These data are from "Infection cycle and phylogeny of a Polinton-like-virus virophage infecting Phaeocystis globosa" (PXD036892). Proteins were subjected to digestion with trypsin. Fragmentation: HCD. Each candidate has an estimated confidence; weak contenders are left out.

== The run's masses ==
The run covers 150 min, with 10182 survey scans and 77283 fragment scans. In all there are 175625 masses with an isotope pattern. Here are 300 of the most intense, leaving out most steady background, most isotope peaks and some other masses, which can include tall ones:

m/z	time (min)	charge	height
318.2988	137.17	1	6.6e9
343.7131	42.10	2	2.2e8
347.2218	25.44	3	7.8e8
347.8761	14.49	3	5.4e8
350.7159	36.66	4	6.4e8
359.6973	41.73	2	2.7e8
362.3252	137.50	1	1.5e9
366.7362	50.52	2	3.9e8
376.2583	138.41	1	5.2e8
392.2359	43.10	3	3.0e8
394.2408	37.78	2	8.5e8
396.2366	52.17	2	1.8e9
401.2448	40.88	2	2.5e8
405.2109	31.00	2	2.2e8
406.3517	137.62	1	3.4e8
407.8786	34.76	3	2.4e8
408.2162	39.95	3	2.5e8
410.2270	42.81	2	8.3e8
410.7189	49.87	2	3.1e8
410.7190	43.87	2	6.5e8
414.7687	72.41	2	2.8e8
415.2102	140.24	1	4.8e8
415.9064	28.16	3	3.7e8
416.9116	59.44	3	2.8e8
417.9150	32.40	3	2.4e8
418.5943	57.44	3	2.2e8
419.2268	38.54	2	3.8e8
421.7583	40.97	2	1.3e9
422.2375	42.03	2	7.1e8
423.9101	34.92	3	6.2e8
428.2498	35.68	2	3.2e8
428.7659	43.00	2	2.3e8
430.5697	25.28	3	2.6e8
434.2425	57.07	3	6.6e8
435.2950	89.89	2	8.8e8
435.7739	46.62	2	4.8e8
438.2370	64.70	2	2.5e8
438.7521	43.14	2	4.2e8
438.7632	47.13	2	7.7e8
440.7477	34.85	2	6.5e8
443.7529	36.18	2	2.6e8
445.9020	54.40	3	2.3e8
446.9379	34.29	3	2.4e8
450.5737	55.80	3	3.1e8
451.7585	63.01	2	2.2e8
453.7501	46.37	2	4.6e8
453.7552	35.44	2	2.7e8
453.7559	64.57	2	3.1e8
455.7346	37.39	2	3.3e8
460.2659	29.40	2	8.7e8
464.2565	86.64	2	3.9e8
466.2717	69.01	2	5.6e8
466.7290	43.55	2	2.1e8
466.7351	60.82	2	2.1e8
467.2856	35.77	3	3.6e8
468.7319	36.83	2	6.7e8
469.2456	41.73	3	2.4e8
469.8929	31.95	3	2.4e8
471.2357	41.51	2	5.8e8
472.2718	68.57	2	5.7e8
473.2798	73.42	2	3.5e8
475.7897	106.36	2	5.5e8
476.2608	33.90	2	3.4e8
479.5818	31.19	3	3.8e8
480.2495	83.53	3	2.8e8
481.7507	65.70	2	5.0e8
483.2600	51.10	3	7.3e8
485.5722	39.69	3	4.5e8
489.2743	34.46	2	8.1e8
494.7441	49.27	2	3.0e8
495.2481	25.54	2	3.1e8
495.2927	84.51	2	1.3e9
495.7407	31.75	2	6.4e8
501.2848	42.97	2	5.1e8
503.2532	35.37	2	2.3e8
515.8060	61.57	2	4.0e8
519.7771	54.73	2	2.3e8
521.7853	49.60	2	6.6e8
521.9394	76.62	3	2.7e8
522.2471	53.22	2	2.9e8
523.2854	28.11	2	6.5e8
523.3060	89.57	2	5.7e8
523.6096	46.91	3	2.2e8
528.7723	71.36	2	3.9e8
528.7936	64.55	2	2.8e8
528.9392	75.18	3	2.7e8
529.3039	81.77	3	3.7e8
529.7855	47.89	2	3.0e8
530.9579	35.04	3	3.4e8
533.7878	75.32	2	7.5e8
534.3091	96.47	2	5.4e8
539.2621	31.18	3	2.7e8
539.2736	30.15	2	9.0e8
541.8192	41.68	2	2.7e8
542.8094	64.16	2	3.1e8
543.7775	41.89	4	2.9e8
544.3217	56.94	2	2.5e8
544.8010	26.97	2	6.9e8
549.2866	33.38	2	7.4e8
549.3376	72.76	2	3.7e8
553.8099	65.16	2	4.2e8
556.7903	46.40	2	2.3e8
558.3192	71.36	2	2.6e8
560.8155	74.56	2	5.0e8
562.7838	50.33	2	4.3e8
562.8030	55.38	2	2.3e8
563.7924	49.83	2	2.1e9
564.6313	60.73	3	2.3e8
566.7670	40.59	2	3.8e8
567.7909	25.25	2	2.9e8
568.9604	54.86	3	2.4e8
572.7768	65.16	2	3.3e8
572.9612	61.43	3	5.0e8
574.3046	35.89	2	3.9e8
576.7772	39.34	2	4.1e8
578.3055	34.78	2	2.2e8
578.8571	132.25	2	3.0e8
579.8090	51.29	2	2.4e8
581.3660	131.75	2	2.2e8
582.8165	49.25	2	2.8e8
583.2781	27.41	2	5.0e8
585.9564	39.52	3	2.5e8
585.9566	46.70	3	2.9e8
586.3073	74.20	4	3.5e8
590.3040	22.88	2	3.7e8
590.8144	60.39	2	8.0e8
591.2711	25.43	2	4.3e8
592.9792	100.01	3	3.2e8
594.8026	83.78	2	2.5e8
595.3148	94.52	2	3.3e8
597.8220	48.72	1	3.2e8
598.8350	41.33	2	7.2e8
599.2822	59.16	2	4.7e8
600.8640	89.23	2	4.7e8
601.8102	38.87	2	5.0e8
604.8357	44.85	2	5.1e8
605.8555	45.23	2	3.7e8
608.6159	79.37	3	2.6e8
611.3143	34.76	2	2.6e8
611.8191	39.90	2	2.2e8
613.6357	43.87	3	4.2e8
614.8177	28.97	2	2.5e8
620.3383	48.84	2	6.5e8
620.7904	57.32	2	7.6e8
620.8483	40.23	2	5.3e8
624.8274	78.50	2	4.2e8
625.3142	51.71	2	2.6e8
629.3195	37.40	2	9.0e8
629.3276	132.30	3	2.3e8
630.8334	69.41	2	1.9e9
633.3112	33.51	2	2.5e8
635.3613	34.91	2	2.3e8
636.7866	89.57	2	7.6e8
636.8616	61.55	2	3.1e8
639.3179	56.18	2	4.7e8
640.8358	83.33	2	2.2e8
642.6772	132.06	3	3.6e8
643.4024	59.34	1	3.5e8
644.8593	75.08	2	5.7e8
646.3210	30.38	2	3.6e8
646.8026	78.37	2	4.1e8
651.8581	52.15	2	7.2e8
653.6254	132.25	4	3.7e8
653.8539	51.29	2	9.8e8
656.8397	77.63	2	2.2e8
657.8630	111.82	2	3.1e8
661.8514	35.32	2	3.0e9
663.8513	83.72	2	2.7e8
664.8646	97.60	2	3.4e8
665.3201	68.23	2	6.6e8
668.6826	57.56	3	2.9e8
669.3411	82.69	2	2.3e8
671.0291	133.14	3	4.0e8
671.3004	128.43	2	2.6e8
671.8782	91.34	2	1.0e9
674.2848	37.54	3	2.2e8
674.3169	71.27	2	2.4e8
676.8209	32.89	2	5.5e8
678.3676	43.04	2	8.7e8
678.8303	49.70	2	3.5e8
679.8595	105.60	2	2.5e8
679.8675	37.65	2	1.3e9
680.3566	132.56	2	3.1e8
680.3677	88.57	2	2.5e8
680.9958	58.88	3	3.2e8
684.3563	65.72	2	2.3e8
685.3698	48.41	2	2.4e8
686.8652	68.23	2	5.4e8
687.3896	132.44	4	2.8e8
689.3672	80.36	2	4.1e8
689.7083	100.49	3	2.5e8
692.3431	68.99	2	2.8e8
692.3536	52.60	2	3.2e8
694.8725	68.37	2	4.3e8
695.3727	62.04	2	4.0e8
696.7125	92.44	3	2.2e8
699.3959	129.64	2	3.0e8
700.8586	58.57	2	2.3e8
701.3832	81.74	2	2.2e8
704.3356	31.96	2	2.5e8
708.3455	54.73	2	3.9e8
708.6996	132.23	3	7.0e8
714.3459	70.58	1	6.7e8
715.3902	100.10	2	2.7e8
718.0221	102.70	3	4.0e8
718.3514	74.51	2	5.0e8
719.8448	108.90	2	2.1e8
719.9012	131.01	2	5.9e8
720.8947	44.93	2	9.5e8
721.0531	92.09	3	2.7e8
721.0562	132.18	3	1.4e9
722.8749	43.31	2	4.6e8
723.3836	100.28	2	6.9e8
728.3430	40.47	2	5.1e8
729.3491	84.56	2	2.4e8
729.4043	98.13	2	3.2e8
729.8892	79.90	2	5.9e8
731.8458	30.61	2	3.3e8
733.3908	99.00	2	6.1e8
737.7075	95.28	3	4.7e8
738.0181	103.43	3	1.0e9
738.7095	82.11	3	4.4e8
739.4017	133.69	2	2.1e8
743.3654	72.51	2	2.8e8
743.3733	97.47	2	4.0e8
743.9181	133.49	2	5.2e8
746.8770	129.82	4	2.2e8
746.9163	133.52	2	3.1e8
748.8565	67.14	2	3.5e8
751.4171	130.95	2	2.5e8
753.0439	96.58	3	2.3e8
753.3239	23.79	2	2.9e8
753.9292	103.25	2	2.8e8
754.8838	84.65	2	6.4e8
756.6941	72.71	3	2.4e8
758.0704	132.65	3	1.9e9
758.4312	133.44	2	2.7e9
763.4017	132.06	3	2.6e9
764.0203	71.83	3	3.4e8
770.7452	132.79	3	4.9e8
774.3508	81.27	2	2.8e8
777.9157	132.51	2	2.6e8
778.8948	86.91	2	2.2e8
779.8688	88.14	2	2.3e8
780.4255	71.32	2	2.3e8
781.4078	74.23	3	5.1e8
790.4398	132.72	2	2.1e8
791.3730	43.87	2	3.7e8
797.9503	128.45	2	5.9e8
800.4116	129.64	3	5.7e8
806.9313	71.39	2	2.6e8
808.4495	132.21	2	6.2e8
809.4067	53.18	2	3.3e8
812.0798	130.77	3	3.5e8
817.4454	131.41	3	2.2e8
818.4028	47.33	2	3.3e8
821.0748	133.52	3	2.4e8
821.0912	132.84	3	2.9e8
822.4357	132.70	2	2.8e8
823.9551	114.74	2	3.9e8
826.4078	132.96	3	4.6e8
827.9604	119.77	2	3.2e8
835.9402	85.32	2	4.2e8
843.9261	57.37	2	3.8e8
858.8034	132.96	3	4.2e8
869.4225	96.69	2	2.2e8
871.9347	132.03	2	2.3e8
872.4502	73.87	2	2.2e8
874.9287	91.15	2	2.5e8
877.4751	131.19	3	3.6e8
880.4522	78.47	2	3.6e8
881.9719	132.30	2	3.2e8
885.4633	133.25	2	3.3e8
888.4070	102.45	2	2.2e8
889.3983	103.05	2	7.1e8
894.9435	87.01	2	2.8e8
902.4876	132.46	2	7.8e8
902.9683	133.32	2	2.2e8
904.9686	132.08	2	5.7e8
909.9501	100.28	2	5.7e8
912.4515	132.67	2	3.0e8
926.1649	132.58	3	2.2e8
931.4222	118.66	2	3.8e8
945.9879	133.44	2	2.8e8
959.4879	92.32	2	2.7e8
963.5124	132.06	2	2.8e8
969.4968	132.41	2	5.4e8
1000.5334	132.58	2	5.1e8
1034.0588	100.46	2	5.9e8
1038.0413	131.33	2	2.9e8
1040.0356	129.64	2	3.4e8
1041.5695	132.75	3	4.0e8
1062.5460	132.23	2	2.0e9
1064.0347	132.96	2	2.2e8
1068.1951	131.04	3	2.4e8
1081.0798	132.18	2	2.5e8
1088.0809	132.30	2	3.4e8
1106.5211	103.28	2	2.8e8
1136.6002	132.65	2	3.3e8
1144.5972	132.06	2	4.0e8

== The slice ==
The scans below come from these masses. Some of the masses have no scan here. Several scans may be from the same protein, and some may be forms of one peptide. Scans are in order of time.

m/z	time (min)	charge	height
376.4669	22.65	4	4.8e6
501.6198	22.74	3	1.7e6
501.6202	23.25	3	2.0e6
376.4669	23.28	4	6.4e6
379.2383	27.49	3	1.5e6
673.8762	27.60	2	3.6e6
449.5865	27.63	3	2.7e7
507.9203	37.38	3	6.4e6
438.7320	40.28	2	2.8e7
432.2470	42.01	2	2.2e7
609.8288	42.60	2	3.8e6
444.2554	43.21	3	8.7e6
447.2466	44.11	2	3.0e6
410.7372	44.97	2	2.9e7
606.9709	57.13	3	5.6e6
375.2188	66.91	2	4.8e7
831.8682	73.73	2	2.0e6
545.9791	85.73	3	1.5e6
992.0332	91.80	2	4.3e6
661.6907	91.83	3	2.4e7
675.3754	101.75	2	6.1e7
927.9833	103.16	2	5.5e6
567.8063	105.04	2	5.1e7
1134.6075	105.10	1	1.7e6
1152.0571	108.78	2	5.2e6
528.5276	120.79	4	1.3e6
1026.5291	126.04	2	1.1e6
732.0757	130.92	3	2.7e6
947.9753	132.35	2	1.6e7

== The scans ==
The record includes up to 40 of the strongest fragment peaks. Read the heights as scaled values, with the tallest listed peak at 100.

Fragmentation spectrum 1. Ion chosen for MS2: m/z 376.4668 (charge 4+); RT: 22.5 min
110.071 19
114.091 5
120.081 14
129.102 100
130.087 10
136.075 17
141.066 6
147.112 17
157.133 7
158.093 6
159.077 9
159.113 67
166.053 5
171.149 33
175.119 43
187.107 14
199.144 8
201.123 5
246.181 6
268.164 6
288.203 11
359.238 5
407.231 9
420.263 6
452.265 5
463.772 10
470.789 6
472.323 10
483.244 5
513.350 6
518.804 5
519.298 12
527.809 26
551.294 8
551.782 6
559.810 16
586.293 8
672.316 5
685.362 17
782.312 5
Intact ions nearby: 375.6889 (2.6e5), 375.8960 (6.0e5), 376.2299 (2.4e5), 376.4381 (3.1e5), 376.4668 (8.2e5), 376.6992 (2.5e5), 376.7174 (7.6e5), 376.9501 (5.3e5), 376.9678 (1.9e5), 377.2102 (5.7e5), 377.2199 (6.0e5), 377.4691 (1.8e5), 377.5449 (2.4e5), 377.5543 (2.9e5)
Shortlist: {"VVSVNTSM[Oxidation]RPLKR": 0.90}
Assigned peaks: 175.119 [y1] | 171.149 [a2] | 527.809 [y9-64^2+] | 559.810 [y9^2+] | 199.144 [b2] | 551.294 [y9-17^2+] | 268.164 [b3-18] | 420.263 [y7-64^2+] | 158.093 [y1-17] | 513.350 [y4] | 452.265 [y7^2+]

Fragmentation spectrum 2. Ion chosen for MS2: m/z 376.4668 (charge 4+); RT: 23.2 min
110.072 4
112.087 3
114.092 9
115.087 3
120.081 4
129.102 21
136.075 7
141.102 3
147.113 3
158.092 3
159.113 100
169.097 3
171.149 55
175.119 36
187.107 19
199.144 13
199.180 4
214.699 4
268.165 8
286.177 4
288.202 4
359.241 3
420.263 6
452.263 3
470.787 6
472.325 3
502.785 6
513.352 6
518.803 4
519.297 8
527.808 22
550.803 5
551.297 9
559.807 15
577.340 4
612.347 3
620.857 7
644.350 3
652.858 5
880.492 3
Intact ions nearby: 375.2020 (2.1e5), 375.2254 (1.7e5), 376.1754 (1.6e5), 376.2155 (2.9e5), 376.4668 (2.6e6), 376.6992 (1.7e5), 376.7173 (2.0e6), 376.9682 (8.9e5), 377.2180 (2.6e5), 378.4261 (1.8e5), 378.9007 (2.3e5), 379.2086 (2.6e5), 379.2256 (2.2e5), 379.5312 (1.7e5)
Same precursor as scan 1. Shared peaks include scan 1's b2, y1, y4, y7^2+ and y9^2+.
Shortlist: {"VVSVNTSM[Oxidation]RPLKR": 0.99}
Assigned peaks: 171.149 [a2] | 175.119 [y1] | 527.808 [y9-64^2+] | 559.807 [y9^2+] | 199.144 [b2] | 551.297 [y9-17^2+] | 268.165 [b3-18] | 620.857 [y11-64^2+] | 513.352 [y4] | 420.263 [y7-64^2+] | 502.785 [y8^2+] | 470.787 [y8-64^2+] | 550.803 [y9-18^2+] | 652.858 [y11^2+] | 286.177 [b3] | 644.350 [y11-17^2+] | 452.263 [y7^2+] | 112.087 [immonium R-17] | 158.092 [y1-17]

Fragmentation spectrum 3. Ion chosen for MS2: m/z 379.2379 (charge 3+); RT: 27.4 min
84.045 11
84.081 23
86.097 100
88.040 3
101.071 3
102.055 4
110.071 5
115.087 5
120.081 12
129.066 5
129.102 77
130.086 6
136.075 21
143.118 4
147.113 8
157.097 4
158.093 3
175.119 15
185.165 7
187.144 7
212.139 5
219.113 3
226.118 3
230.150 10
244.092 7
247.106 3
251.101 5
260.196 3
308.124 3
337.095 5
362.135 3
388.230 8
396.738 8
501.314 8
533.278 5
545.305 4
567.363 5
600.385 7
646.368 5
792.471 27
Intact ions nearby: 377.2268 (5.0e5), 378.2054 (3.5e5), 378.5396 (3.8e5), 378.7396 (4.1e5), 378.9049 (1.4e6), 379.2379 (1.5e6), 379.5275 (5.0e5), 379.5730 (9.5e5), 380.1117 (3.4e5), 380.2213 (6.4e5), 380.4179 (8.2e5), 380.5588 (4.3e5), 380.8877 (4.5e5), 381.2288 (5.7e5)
Shortlist: {"ITKPQLGHLK isolated at M+1": 0.70}
Assigned peaks: 86.097 [immonium L/I] | 129.102 [y1-18] | 792.471 [y7] | 84.081 [immonium K-17] | 84.045 [immonium Q-17] | 147.113 [y1] | 388.230 [y7-17^2+] | 396.738 [y7^2+] | 187.144 [a2] | 130.086 [y1-17] | 110.071 [immonium H] | 533.278 [internal PQLGH] | 567.363 [y5] | 646.368 [internal PQLGHL] | 260.196 [y2] | 101.071 [immonium Q]

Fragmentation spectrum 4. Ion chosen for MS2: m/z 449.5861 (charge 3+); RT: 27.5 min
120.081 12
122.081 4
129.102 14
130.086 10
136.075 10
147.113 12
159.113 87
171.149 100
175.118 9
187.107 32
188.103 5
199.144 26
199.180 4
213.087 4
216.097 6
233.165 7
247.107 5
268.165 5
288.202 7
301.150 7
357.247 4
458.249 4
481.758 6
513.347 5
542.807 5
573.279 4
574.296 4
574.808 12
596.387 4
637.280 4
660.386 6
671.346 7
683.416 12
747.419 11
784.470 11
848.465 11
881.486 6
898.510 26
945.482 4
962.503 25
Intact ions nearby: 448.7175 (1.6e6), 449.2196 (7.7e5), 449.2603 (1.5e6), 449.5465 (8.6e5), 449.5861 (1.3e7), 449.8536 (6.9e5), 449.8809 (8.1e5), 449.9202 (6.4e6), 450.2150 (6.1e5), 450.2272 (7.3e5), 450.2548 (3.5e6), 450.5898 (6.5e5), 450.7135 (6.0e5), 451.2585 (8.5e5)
Compared with scan 1, this peptide measures about 156.10 Da lighter. Shared peaks include scan 1's b2. Moved by the same mass, divided by the ion's charge: scan 1's y4 to 357.247 (y3 here), y9^2+ to 481.758 (y8^2+ here).
Shortlist: {"VVSVNTSM[Oxidation]RPLK": 0.99}
Assigned peaks: 171.149 [a2] | 159.113 [internal VS-28] | 187.107 [internal VS] | 199.144 [b2] | 898.510 [y8-64] | 962.503 [y8] | 129.102 [y1-18] | 574.808 [y10^2+] | 147.113 [y1] | 683.416 [y6-64] | 747.419 [y6] | 848.465 [y7] | 784.470 [y7-64] | 130.086 [y1-17] | 301.150 [internal SVN] | 660.386 [y5] | 216.097 [internal NT] | 481.758 [y8^2+] | 188.103 [internal NT-28] | 542.807 [y10-64^2+] | 268.165 [b3-18] | 513.347 [y4] | 357.247 [y3] | 596.387 [y5-64] | 945.482 [y8-17]

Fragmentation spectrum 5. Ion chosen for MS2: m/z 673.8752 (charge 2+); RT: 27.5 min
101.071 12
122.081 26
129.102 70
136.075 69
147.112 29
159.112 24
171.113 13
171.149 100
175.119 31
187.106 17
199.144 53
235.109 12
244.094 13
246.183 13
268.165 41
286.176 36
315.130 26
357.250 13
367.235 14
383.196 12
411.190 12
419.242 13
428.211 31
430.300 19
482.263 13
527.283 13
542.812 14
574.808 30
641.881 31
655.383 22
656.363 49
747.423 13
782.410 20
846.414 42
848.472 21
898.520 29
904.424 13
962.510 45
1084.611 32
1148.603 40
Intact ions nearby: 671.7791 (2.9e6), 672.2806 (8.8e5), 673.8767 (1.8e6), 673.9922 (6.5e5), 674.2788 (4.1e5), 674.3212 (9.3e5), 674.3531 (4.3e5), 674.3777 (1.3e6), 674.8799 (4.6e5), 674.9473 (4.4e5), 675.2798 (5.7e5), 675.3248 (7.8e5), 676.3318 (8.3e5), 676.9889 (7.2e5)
The same neutral mass as scan 4, in a different charge state and at about the same time. Recurring here: scan 4's b2, y1, y3, y6, y7, y8 and y10^2+.
Shortlist: {"VVSVNTSM[Oxidation]RPLK": 0.99}
Assigned peaks: 171.149 [a2] | 129.102 [y1-18] | 199.144 [b2] | 962.510 [y8] | 268.165 [b3-18] | 1148.603 [y10] | 286.176 [b3] | 1084.611 [y10-64] | 641.881 [parent-64^2+] | 574.808 [y10^2+] | 147.112 [y1] | 848.472 [y7] | 367.235 [b4-18] | 542.812 [y10-64^2+] | 357.250 [y3] | 482.263 [b5-17] | 747.423 [y6]

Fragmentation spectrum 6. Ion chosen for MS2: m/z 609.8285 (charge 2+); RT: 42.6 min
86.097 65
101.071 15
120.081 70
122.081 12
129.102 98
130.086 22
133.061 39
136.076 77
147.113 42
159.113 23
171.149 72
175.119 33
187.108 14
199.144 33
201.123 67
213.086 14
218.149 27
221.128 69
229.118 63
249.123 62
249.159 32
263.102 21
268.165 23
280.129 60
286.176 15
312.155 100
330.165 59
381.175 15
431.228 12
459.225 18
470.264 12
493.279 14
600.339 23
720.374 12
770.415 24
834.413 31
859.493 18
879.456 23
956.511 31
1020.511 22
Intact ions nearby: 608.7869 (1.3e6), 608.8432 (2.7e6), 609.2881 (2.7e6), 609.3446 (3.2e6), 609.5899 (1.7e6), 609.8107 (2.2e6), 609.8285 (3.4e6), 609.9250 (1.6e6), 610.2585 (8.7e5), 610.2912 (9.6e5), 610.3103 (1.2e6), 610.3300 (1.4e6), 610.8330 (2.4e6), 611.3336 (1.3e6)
Compared with scan 5, this peptide measures about 128.09 Da lighter. Recurring here: scan 5's b2 and b3. Shifted by that mass: that scan's y7 to 720.374 (y6 here), y10 to 1020.511 (y9 here).
Shortlist: {"VVSVNTSM[Oxidation]RPL": 0.65}
Assigned peaks: 171.149 [a2] | 86.097 [immonium L/I] | 199.144 [b2] | 834.413 [b8] | 956.511 [y9-64] | 770.415 [y7-64] | 268.165 [b3-18] | 600.339 [b6] | 1020.511 [y9] | 286.176 [b3] | 720.374 [y6]

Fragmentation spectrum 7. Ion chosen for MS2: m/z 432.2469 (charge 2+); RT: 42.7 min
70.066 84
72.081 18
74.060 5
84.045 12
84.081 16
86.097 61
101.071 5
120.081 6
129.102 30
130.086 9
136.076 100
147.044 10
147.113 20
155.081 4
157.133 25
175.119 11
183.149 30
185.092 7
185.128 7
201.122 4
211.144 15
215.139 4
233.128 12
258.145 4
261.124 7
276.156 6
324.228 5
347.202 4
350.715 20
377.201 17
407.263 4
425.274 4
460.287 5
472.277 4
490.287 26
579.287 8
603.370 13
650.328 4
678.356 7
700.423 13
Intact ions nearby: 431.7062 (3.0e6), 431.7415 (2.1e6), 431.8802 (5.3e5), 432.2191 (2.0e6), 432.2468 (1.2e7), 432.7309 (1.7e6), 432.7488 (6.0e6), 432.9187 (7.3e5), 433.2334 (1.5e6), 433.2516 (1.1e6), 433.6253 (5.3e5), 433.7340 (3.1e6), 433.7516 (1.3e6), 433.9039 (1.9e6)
Shortlist: {"YPILTEK": 0.99}
Assigned peaks: 136.076 [immonium Y] | 70.066 [immonium P] | 86.097 [immonium L/I] | 183.149 [internal PI-28] | 129.102 [y1-18] | 490.287 [y4] | 147.113 [y1] | 350.715 [y6^2+] | 377.201 [y3] | 84.081 [immonium K-17] | 211.144 [internal PI] | 603.370 [y5] | 700.423 [y6] | 233.128 [a2] | 84.045 [immonium E-18] | 130.086 [y1-17] | 261.124 [b2] | 276.156 [y2] | 324.228 [internal PIL] | 74.060 [immonium T] | 258.145 [y2-18] | 215.139 [internal LT] | 425.274 [internal PILT] | 472.277 [y4-18]

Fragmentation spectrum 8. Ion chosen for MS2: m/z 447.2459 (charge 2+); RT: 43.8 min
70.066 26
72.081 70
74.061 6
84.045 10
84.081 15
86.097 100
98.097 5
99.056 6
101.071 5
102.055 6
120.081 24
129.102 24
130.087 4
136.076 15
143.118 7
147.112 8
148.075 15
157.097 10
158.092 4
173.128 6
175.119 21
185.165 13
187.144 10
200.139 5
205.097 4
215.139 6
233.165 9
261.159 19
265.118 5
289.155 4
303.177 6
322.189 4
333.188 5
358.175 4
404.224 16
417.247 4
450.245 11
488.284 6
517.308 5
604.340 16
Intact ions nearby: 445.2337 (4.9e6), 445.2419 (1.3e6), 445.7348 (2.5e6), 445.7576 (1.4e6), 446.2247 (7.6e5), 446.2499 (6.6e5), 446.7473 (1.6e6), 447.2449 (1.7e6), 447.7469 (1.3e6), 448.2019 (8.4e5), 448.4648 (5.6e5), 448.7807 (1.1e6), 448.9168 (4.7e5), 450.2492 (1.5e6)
Shortlist: {"VGSSIFGAR": 0.99}
Assigned peaks: 86.097 [immonium L/I] | 72.081 [immonium V] | 129.102 [a2] | 120.081 [immonium F] | 175.119 [y1] | 261.159 [internal IF] | 450.245 [y4] | 157.097 [b2] | 233.165 [internal IF-28] | 303.177 [y3] | 205.097 [internal FG] | 158.092 [y1-17]

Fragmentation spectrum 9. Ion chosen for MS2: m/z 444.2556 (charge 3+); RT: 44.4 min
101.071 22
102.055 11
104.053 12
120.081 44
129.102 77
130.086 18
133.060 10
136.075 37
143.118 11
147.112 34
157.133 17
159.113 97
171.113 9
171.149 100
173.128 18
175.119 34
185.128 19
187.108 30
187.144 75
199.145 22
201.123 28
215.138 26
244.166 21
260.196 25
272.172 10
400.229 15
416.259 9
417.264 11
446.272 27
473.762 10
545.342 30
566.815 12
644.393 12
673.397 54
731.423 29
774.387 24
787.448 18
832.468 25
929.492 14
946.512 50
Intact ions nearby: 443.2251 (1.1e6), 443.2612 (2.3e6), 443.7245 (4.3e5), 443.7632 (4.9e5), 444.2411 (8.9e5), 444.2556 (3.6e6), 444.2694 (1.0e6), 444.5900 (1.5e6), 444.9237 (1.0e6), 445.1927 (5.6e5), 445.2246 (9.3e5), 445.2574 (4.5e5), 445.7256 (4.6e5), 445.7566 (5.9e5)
Compared with scan 5, this peptide measures about 15.99 Da lighter. Shared peaks include scan 5's b2 and y1. Shifted by that mass, divided by the ion's charge: scan 5's y6 to 731.423, y7 to 832.468, y8 to 946.512, y10^2+ to 566.815.
Shortlist: {"VVSVNTSMRPLK": 0.99}
Assigned peaks: 171.149 [a2] | 129.102 [y1-18] | 946.512 [y8] | 147.112 [y1] | 731.423 [y6] | 832.468 [y7] | 260.196 [y2] | 199.145 [b2] | 130.086 [y1-17] | 929.492 [y8-17] | 104.053 [immonium M] | 566.815 [y10^2+] | 644.393 [y5] | 473.762 [y8^2+]

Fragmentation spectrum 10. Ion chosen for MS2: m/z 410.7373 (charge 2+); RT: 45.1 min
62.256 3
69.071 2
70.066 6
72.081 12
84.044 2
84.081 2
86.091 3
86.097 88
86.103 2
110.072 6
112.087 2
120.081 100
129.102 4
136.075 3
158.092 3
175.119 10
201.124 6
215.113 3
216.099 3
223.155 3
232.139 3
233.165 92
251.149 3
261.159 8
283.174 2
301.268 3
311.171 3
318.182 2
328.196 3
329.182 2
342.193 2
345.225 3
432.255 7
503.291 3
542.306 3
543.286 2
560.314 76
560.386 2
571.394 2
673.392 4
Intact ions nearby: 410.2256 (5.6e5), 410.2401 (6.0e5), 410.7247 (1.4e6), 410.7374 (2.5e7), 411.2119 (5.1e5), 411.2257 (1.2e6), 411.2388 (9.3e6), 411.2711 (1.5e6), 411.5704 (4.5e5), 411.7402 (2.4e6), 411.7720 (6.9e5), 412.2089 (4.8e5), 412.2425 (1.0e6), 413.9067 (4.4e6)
Shortlist: {"FIGSKP[Oxidation]R": 0.45}
Assigned peaks: 120.081 [immonium F] | 233.165 [a2] | 86.097 [immonium L/I] | 560.314 [y5] | 175.119 [y1] | 261.159 [b2] | 70.066 [immonium P] | 673.392 [y6] | 311.171 [internal SKP[Oxidation]-18] | 503.291 [y4] | 158.092 [y1-17] | 542.306 [y5-18] | 328.196 [y6-18^2+] | 112.087 [immonium R-17] | 543.286 [y5-17] | 318.182 [b3] | 84.081 [immonium K-17] | 329.182 [internal SKP[Oxidation]]

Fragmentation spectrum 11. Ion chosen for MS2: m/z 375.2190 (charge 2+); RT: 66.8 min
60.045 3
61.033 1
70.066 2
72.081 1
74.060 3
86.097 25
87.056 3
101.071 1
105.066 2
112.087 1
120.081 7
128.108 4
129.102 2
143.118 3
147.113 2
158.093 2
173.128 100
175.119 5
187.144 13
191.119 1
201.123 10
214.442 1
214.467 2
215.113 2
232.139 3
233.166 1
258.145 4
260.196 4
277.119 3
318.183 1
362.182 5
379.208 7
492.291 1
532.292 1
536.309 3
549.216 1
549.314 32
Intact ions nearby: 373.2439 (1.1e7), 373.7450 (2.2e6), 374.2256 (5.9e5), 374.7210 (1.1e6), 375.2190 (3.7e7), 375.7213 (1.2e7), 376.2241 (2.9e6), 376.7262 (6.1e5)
Shortlist: {"SIGLFGR": 0.99}
Assigned peaks: 173.128 [a2] | 549.314 [y5] | 86.097 [immonium L/I] | 201.123 [b2] | 379.208 [y3] | 120.081 [immonium F] | 175.119 [y1] | 362.182 [y3-17] | 258.145 [b3] | 60.045 [a1] | 232.139 [y2] | 215.113 [y2-17] | 158.093 [y1-17] | 492.291 [y4] | 532.292 [y5-17] | 318.183 [internal GLF] | 112.087 [immonium R-17]

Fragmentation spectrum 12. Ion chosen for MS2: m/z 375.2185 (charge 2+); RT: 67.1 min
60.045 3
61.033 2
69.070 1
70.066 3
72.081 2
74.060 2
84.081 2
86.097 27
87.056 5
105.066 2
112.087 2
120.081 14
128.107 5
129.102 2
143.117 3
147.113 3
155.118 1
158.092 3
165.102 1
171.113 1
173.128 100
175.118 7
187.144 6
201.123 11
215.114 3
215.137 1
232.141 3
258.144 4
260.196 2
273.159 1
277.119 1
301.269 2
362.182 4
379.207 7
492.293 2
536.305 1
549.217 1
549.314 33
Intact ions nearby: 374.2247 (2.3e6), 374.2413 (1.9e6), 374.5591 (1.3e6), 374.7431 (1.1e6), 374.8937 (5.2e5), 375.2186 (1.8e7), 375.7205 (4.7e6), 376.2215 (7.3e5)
The same precursor as scan 11 and at about the same time. Recurring here: scan 11's b2, b3, y1, y2, y3, y4 and y5.
Shortlist: {"SIGLFGR": 0.99}
Assigned peaks: 173.128 [a2] | 549.314 [y5] | 86.097 [immonium L/I] | 120.081 [immonium F] | 201.123 [b2] | 379.207 [y3] | 175.118 [y1] | 362.182 [y3-17] | 258.144 [b3] | 143.117 [internal IG-28] | 215.114 [y2-17] | 232.141 [y2] | 60.045 [a1] | 158.092 [y1-17] | 112.087 [immonium R-17] | 492.293 [y4] | 171.113 [internal IG]

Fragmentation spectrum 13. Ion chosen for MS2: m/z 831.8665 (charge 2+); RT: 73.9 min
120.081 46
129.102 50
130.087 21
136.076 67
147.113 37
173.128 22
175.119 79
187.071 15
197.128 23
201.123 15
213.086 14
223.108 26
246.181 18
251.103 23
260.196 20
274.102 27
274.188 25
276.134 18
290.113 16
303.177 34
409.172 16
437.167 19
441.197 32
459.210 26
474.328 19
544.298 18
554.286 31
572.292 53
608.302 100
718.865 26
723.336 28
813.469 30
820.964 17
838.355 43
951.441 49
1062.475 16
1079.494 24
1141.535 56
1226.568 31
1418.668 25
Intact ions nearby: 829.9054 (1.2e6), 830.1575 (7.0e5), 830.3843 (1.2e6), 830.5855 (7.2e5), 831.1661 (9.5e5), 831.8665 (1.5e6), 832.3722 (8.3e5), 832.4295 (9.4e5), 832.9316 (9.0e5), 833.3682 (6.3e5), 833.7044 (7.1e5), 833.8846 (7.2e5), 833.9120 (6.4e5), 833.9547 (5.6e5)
Shortlist: {"YSGEFQIDDPNSYK": 0.99}
Assigned peaks: 608.302 [y5] | 136.076 [immonium Y] | 129.102 [y1-18] | 951.441 [y8] | 120.081 [immonium F] | 838.355 [y7] | 147.113 [y1] | 441.197 [internal IDDP] | 1226.568 [y10] | 723.336 [y6] | 274.102 [internal SGE] | 223.108 [a2] | 1079.494 [y9] | 251.103 [b2] | 130.087 [y1-17] | 437.167 [b4] | 276.134 [internal FQ] | 290.113 [b3-18] | 1062.475 [y9-17] | 409.172 [a4] | 187.071 [internal GE] | 213.086 [internal DP]

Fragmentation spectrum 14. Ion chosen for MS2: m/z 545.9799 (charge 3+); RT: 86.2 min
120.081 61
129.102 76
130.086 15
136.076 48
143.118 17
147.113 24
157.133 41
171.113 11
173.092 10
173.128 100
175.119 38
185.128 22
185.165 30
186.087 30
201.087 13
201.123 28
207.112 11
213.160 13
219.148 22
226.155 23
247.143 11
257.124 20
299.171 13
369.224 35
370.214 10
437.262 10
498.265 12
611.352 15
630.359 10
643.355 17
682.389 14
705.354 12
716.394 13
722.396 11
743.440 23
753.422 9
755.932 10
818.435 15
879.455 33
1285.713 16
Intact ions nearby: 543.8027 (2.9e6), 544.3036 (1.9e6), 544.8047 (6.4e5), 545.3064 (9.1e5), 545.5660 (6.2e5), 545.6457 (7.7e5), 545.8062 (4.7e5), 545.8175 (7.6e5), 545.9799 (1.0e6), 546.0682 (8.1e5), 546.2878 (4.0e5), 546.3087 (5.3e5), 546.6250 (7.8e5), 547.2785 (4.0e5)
Shortlist: {"LADKLQAAAAALEPPR isolated at M+1": 0.90}
Assigned peaks: 157.133 [a2] | 175.119 [y1] | 369.224 [y3] | 185.128 [b2] | 611.352 [y5] | 682.389 [y6] | 498.265 [y4] | 722.396 [b15-17^2+] | 753.422 [y7]

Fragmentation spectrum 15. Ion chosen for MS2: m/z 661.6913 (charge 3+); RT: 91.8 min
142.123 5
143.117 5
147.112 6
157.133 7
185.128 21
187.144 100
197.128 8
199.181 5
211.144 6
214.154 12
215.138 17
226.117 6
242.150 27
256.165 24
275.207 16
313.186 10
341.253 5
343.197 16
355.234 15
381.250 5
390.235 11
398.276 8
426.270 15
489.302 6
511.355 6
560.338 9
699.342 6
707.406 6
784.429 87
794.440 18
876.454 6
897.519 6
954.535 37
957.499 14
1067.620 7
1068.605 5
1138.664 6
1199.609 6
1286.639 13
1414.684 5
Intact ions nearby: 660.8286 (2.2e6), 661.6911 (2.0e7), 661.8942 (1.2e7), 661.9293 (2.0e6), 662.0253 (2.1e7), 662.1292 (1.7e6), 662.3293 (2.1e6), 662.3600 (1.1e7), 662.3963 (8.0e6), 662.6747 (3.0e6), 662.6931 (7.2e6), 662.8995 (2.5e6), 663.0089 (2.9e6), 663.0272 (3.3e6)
Shortlist: {"TIQLLQSNQYSFAVDKK": 0.99}
Assigned peaks: 187.144 [a2] | 242.150 [internal IQ] | 794.440 [y7] | 215.138 [b2] | 275.207 [y2] | 343.197 [b3] | 355.234 [internal IQL] | 957.499 [y8] | 1286.639 [y11] | 214.154 [internal IQ-28] | 390.235 [y3] | 560.338 [y5] | 197.128 [b2-18] | 876.454 [y15-17^2+] | 707.406 [y6] | 147.112 [y1] | 1199.609 [y10] | 489.302 [y4] | 699.342 [y12-17^2+] | 1414.684 [y12]

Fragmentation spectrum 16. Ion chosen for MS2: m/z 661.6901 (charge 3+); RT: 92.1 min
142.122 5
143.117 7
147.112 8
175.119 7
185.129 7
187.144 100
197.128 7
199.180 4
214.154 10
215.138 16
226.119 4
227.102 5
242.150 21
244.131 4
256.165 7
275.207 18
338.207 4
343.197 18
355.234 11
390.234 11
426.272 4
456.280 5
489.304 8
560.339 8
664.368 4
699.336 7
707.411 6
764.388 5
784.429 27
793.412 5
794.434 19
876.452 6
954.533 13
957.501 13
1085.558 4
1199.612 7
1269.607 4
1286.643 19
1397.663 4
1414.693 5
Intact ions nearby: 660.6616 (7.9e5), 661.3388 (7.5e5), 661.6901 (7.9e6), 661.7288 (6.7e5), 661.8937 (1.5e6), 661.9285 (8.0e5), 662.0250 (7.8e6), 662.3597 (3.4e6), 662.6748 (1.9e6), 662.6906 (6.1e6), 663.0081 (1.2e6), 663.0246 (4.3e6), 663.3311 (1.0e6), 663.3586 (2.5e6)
The same precursor as scan 15 and at about the same time. Recurring here: that scan's y4, y5, y6, y7, y8, y10, y11 and y12.
Shortlist: {"TIQLLQSNQYSFAVDKK": 0.99}
Assigned peaks: 187.144 [a2] | 242.150 [internal IQ] | 794.434 [y7] | 1286.643 [y11] | 275.207 [y2] | 343.197 [b3] | 215.138 [b2] | 957.501 [y8] | 390.234 [y3] | 355.234 [internal IQL] | 214.154 [internal IQ-28] | 560.339 [y5] | 489.304 [y4] | 147.112 [y1] | 197.128 [b2-18] | 699.336 [y12-17^2+] | 1199.612 [y10] | 876.452 [y15-17^2+] | 707.411 [y6] | 456.280 [b4] | 1414.693 [y12] | 764.388 [y13^2+] | 244.131 [internal DK] | 1269.607 [y11-17] | 1397.663 [y12-17] | 1085.558 [y9]

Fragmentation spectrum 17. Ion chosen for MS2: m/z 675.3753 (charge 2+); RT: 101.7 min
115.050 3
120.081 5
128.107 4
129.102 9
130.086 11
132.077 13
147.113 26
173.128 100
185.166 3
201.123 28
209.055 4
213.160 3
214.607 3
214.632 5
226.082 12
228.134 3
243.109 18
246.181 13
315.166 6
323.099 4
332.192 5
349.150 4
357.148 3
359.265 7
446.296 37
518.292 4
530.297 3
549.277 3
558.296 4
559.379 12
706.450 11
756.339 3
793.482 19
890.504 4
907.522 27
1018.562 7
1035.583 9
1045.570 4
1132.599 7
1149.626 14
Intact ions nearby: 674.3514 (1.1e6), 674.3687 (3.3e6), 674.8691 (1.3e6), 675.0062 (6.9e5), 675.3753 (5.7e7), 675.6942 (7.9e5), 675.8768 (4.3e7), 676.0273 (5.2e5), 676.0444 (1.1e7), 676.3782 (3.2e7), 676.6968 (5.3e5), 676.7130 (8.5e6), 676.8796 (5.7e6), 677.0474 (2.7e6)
Shortlist: {"SLNQNSFISLVK": 0.99}
Assigned peaks: 173.128 [a2] | 446.296 [y4] | 201.123 [b2] | 907.522 [y8] | 147.113 [y1] | 793.482 [y7] | 243.109 [internal NQ] | 1149.626 [y10] | 246.181 [y2] | 559.379 [y5] | 706.450 [y6] | 130.086 [y1-17] | 129.102 [y1-18] | 1035.583 [y9] | 1132.599 [y10-17] | 1018.562 [y9-17] | 359.265 [y3] | 315.166 [b3] | 120.081 [immonium F] | 890.504 [y8-17] | 349.150 [internal NSF] | 518.292 [y9^2+] | 228.134 [internal LN] | 213.160 [internal LV] | 185.166 [internal LV-28]

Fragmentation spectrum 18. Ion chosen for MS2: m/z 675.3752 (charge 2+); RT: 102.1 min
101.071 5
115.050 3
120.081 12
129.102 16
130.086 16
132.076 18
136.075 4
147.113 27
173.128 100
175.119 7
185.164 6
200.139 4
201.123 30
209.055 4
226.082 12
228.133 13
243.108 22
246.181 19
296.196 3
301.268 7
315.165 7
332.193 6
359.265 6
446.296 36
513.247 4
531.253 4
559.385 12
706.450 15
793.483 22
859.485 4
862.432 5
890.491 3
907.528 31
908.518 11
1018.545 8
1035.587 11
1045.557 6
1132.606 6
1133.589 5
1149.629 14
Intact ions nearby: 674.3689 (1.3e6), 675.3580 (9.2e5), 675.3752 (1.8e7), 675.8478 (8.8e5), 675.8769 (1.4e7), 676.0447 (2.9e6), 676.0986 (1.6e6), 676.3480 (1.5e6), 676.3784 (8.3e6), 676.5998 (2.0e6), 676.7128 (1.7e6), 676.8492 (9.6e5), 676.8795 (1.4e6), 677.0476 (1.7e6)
Same precursor as scan 17 and at about the same time. The peaks in common include that scan's y3, y4, y5, y6, y7, y8, y9 and y10.
Shortlist: {"SLNQNSFISLVK": 0.99}
Assigned peaks: 173.128 [a2] | 446.296 [y4] | 907.528 [y8] | 201.123 [b2] | 147.113 [y1] | 793.483 [y7] | 243.108 [internal NQ] | 246.181 [y2] | 129.102 [y1-18] | 130.086 [y1-17] | 706.450 [y6] | 1149.629 [y10] | 228.133 [internal LN] | 120.081 [immonium F] | 559.385 [y5] | 1035.587 [y9] | 1018.545 [y9-17] | 315.165 [b3] | 359.265 [y3] | 1132.606 [y10-17] | 101.071 [immonium Q] | 200.139 [internal LN-28] | 890.491 [y8-17]

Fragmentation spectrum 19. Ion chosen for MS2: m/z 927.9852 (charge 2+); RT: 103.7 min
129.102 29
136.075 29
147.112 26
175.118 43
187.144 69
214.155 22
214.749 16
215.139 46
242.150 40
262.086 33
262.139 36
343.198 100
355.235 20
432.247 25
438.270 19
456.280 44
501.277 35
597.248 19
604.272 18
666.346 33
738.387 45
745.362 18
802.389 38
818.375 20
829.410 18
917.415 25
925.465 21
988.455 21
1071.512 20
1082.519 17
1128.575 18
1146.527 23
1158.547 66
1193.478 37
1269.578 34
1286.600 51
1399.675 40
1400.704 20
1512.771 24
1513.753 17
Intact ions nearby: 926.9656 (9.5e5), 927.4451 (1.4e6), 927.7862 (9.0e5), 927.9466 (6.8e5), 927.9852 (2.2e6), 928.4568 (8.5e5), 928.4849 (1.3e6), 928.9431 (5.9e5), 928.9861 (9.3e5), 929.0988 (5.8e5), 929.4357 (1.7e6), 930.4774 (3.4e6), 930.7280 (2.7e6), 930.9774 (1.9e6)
Against scan 16, the neutral mass is about 128.09 Da lighter. The peaks in common include scan 16's b2, b3, b4 and y1. Shifted by that mass: scan 16's y3 to 262.139 (y2 here), y5 to 432.247 (y4 here), y7 to 666.346 (y6 here), y8 to 829.410 (y7 here), y10 to 1071.512 (y9 here).
Shortlist: {"TIQLLQSNQYSFAVDK": 0.99}
Assigned peaks: 343.198 [b3] | 187.144 [a2] | 1158.547 [y10] | 1286.600 [y11] | 215.139 [b2] | 456.280 [b4] | 242.150 [internal IQ] | 1399.675 [y12] | 262.139 [y2] | 1269.578 [y11-17] | 666.346 [y6] | 129.102 [y1-18] | 136.075 [immonium Y] | 147.112 [y1] | 432.247 [y4] | 1512.771 [y13] | 214.155 [internal IQ-28] | 355.235 [internal IQL] | 1071.512 [y9] | 438.270 [b4-18] | 829.410 [y7]

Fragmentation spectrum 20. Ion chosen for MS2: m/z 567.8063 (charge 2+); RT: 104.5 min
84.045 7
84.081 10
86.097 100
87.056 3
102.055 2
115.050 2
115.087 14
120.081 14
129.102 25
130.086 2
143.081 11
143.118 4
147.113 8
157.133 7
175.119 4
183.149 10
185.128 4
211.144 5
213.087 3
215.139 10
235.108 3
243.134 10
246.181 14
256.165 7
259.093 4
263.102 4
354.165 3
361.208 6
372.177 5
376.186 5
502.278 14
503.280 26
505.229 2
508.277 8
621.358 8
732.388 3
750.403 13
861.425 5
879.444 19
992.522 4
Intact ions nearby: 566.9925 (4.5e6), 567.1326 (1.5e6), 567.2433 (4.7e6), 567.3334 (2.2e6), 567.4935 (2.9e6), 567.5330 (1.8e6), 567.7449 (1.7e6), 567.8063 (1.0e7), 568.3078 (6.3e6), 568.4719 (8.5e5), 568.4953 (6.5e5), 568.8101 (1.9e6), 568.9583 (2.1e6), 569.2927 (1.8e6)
Shortlist: {"AAIEELFDVK": 0.99}
Assigned peaks: 86.097 [immonium L/I] | 129.102 [y1-18] | 879.444 [y7] | 246.181 [y2] | 115.087 [a2] | 120.081 [immonium F] | 750.403 [y6] | 143.081 [b2] | 84.081 [immonium K-17] | 215.139 [internal IE-28] | 243.134 [internal IE] | 147.113 [y1] | 508.277 [y4] | 621.358 [y5] | 157.133 [internal AI-28] | 256.165 [b3] | 84.045 [immonium E-18] | 361.208 [y3] | 372.177 [internal IEE] | 376.186 [internal LFD] | 992.522 [y8] | 263.102 [internal FD] | 185.128 [internal AI] | 259.093 [internal EE] | 235.108 [internal FD-28] | 354.165 [internal IEE-18] | 732.388 [y6-18] | 130.086 [y1-17] | 102.055 [immonium E] | 505.229 [internal ELFD]

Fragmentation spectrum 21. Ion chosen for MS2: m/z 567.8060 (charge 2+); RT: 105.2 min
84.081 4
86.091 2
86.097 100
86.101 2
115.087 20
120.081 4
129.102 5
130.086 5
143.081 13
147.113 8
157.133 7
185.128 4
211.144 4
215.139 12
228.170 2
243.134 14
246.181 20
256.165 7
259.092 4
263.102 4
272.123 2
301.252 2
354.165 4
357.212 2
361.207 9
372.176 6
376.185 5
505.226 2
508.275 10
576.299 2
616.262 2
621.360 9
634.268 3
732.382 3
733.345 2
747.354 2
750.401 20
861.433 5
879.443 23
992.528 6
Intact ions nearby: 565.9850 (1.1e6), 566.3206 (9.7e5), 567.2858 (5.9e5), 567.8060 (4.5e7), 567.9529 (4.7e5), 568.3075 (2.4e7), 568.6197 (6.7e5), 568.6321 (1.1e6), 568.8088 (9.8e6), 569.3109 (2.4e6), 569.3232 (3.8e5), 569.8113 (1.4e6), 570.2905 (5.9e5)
Same precursor as scan 20. Shared peaks include that scan's y1, y2, y3, y4, y5, y6, y7 and y8.
Shortlist: {"AAIEELFDVK": 0.99}
Assigned peaks: 86.097 [immonium L/I] | 879.443 [y7] | 246.181 [y2] | 115.087 [a2] | 750.401 [y6] | 243.134 [internal IE] | 143.081 [b2] | 215.139 [internal IE-28] | 508.275 [y4] | 621.360 [y5] | 361.207 [y3] | 147.113 [y1] | 157.133 [internal AI-28] | 256.165 [b3] | 372.176 [internal IEE] | 992.528 [y8] | 130.086 [y1-17] | 129.102 [y1-18] | 376.185 [internal LFD] | 861.433 [y7-18] | 120.081 [immonium F] | 84.081 [immonium K-17] | 259.092 [internal EE] | 185.128 [internal AI] | 354.165 [internal IEE-18] | 263.102 [internal FD] | 505.226 [internal ELFD] | 228.170 [a3]

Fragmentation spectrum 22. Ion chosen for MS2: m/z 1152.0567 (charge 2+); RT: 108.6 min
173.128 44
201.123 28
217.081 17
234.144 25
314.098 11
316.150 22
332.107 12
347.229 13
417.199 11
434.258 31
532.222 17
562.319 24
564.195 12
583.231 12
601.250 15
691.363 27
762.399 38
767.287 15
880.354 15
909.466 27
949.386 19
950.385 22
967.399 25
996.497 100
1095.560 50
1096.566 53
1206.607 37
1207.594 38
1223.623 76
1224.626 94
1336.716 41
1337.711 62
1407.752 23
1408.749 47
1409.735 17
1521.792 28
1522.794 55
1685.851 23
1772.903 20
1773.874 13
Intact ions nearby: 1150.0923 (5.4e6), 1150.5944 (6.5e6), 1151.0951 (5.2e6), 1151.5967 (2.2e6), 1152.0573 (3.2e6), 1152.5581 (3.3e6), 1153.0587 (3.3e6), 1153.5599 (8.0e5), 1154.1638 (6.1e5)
Shortlist: {"TVDTDSYNAIQVSFAEQSLSK": 0.99}
Assigned peaks: 996.497 [y9] | 1224.626 [y11 isotope] | 1223.623 [y11] | 1337.711 [y12 isotope] | 1096.566 [y10 isotope] | 1095.560 [y10] | 173.128 [a2] | 1336.716 [y12] | 762.399 [y7] | 1206.607 [y11-17] | 434.258 [y4] | 1521.792 [y14] | 201.123 [b2] | 909.466 [y8] | 691.363 [y6] | 967.399 [b9] | 234.144 [y2] | 562.319 [y5] | 1407.752 [y13] | 950.385 [b9-17] | 316.150 [b3] | 949.386 [b9-18] | 532.222 [b5] | 217.081 [internal DT] | 601.250 [b6-18] | 347.229 [y3] | 332.107 [internal DTD] | 314.098 [internal DTD-18] | 417.199 [b4]

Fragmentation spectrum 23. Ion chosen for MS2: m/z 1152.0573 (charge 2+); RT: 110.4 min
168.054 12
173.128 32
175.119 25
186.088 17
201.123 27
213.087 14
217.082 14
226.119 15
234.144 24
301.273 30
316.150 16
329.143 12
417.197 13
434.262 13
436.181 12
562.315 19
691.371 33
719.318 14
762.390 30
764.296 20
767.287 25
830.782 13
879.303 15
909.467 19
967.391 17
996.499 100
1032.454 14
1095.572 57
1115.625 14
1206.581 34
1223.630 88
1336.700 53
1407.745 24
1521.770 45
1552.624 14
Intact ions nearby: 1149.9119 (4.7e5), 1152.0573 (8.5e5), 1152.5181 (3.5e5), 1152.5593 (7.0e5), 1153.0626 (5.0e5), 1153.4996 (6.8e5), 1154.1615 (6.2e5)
Same precursor as scan 22, but 2 min later. The peaks in common include scan 22's y7, y8, y9, y10, y11, y12, y13 and y14.
Shortlist: {"TVDTDSYNAIQVSFAEQSLSK": 0.99}
Assigned peaks: 996.499 [y9] | 1223.630 [y11] | 1095.572 [y10] | 1336.700 [y12] | 1521.770 [y14] | 1206.581 [y11-17] | 691.371 [y6] | 173.128 [a2] | 762.390 [y7] | 201.123 [b2] | 234.144 [y2] | 1407.745 [y13] | 764.296 [b7-18] | 562.315 [y5] | 909.467 [y8] | 967.391 [b9] | 186.088 [internal NA] | 316.150 [b3] | 217.082 [internal DT] | 434.262 [y4] | 417.197 [b4] | 436.181 [internal SYNA] | 329.143 [internal AEQ]

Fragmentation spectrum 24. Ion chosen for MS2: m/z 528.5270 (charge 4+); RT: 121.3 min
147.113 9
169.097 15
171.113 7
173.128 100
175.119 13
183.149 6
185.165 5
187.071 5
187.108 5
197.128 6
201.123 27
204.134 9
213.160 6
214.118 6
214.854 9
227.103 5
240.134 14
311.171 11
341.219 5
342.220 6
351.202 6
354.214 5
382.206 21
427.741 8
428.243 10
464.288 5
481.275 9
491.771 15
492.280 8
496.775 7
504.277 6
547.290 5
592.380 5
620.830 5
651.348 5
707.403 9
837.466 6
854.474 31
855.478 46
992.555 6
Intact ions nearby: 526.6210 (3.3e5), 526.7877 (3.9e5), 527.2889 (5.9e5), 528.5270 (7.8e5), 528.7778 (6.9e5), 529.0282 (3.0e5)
Shortlist: unassigned

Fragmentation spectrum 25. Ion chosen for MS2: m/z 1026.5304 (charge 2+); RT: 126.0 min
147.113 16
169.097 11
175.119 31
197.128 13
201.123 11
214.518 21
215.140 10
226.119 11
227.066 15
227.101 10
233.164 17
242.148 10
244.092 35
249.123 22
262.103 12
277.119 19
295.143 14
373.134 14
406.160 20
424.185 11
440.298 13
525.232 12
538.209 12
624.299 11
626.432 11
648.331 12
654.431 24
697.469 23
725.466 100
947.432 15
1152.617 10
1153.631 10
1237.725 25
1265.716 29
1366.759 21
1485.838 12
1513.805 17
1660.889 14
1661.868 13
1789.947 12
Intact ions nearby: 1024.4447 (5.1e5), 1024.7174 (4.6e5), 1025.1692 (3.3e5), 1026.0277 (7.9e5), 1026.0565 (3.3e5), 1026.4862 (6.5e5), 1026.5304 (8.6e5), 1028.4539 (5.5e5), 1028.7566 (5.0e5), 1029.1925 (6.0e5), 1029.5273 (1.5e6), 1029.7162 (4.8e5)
Shortlist: {"RAIVTLAPENSITFFEEN isolated at M+1": 0.99}
Assigned peaks: 725.466 [b7] | 244.092 [y2-18] | 1265.716 [b12] | 1237.725 [a12] | 654.431 [b6] | 697.469 [a7] | 249.123 [internal TF] | 1366.759 [b13] | 406.160 [internal FEE] | 277.119 [internal FE] | 295.143 [internal FF] | 373.134 [y3-18] | 1660.889 [b15] | 440.298 [b4] | 197.128 [internal TL-18] | 262.103 [y2] | 1789.947 [b16] | 538.209 [y4] | 525.232 [internal TFFE] | 626.432 [a6] | 201.123 [internal VT] | 169.097 [internal AP] | 424.185 [internal FFE] | 215.140 [internal TL] | 227.101 [internal PE] | 1152.617 [b11]

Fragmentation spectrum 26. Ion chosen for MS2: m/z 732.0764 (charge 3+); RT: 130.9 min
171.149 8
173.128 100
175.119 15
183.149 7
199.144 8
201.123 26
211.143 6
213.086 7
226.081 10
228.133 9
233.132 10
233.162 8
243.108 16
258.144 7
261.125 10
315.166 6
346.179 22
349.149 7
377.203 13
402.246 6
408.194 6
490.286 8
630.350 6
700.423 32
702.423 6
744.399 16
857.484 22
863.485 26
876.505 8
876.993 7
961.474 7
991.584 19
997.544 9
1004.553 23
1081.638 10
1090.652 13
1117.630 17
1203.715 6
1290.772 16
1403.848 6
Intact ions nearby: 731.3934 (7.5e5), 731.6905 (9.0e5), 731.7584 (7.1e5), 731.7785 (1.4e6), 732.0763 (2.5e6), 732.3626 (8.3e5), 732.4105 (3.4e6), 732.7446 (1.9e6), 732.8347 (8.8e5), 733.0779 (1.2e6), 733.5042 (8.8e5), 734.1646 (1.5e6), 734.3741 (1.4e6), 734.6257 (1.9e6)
Compared with scan 17, the neutral mass is about 844.47 Da heavier. The peaks in common include that scan's b2 and b3. Shifted by that mass: scan 17's y1 to 991.584 (y8 here), y2 to 1090.652 (y9 here), y4 to 1290.772 (y11 here), y5 to 1403.848 (y12 here).
Shortlist: {"SLNQNSFISLVKYPILTEK": 0.99}
Assigned peaks: 173.128 [a2] | 700.423 [y6] | 863.485 [y7] | 201.123 [b2] | 991.584 [y8] | 1290.772 [y11] | 243.108 [internal NQ] | 377.203 [y3] | 1090.652 [y9] | 261.125 [internal YP] | 997.544 [y17^2+] | 228.133 [internal LN] | 876.505 [y15^2+] | 490.286 [y4] | 258.144 [y2-18] | 349.149 [internal NSF] | 183.149 [internal PI-28] | 315.166 [b3] | 211.143 [internal PI] | 1403.848 [y12] | 702.423 [y12^2+]

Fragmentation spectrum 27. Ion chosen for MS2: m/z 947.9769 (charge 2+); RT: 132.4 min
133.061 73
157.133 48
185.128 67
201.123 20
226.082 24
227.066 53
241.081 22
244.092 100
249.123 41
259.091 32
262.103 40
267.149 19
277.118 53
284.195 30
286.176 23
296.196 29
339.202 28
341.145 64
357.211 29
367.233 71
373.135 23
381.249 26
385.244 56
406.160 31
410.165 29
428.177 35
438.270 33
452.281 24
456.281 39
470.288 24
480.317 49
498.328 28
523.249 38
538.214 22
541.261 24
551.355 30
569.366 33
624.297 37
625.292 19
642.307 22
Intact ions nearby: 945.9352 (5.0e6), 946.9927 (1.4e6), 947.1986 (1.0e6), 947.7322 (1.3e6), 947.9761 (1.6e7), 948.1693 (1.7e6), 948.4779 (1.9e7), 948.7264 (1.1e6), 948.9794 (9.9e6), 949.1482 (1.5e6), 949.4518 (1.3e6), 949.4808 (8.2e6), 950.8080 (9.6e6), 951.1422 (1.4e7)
Shortlist: {"AIVTLAPENSITFFEEN": 0.98}
Assigned peaks: 244.092 [y2-18] | 133.061 [y1] | 367.233 [b4-18] | 185.128 [b2] | 341.145 [internal PEN] | 385.244 [b4] | 277.118 [internal FE] | 480.317 [b5-18] | 157.133 [a2] | 249.123 [internal TF] | 262.103 [y2] | 428.177 [internal PENS] | 569.366 [b6] | 259.091 [internal EE] | 406.160 [internal FEE] | 284.195 [b3] | 551.355 [b6-18] | 498.328 [b5] | 541.261 [internal PENSI] | 286.176 [internal TLA] | 373.135 [y3-18] | 642.307 [internal PENSIT] | 538.214 [y4] | 241.081 [internal EE-18] | 201.123 [internal VT]

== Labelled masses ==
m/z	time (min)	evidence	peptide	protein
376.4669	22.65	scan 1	VVSVNTSM[Oxidation]RPLKR	rpl23
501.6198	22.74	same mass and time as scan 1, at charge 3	VVSVNTSM[Oxidation]RPLKR	rpl23
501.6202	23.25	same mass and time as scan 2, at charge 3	VVSVNTSM[Oxidation]RPLKR	rpl23
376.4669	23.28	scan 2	VVSVNTSM[Oxidation]RPLKR	rpl23
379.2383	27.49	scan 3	ITKPQLGHLK isolated at M+1 (uncertain)	rpl3, if the peptide is right
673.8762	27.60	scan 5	VVSVNTSM[Oxidation]RPLK	rpl23
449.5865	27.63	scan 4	VVSVNTSM[Oxidation]RPLK	rpl23
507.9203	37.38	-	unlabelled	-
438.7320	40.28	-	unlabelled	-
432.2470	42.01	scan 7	YPILTEK	rpl23
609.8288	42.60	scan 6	VVSVNTSM[Oxidation]RPL (uncertain)	rpl23, if the peptide is right
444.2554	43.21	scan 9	VVSVNTSMRPLK	rpl23
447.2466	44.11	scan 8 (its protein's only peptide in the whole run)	VGSSIFGAR	Alanine racemase N-terminal domain-containing protein (A0A7S0I4C8) (rests on one peptide)
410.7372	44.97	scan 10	FIGSKP[Oxidation]R (only a guess)	rpl23, if the peptide is right
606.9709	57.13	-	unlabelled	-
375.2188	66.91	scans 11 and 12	SIGLFGR	rpl3
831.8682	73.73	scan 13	YSGEFQIDDPNSYK	rpl3
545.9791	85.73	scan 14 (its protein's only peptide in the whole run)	LADKLQAAAAALEPPR isolated at M+1	Alanine racemase N-terminal domain-containing protein (A0A7S0I4C8) (rests on one peptide)
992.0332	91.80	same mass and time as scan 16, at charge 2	TIQLLQSNQYSFAVDKK	rpl23
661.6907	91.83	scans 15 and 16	TIQLLQSNQYSFAVDKK	rpl23
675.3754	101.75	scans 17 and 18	SLNQNSFISLVK	rpl23
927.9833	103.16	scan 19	TIQLLQSNQYSFAVDK	rpl23
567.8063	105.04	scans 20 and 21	AAIEELFDVK	rpl23
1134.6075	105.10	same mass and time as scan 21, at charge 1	AAIEELFDVK	rpl23
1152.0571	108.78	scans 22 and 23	TVDTDSYNAIQVSFAEQSLSK	rpl3
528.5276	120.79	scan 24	unlabelled	-
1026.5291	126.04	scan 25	RAIVTLAPENSITFFEEN isolated at M+1	rpl23
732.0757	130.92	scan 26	SLNQNSFISLVKYPILTEK	rpl23
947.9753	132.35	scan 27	AIVTLAPENSITFFEEN	rpl23

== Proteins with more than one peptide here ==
- Scans 1, 2, 4, 5, 7, 9, 15, 16, 17, 18, 19, 20, 21, 25, 26 and 27: 10 peptides of Large ribosomal subunit protein uL23c (rpl23, R9ZVI8, Phaeocystis globosa). These scans cover residues 2-37, 45-67 and 82-99 of its 99 residues. Scans 6 and 10 may belong here too.
- Scans 8 and 14: 2 peptides of Alanine racemase N-terminal domain-containing protein (PANT1444_LOCUS20419, A0A7S0I4C8, Phaeocystis antarctica). These scans cover residues 140-155 and 257-265 of its 275 residues.
- Scans 11, 12, 13, 22 and 23: 3 peptides of Large ribosomal subunit protein uL3c (rpl3, G9FI64, Phaeocystis antarctica). These scans cover residues 2-8, 40-60 and 79-92 of its 207 residues. Scan 3 may belong here too.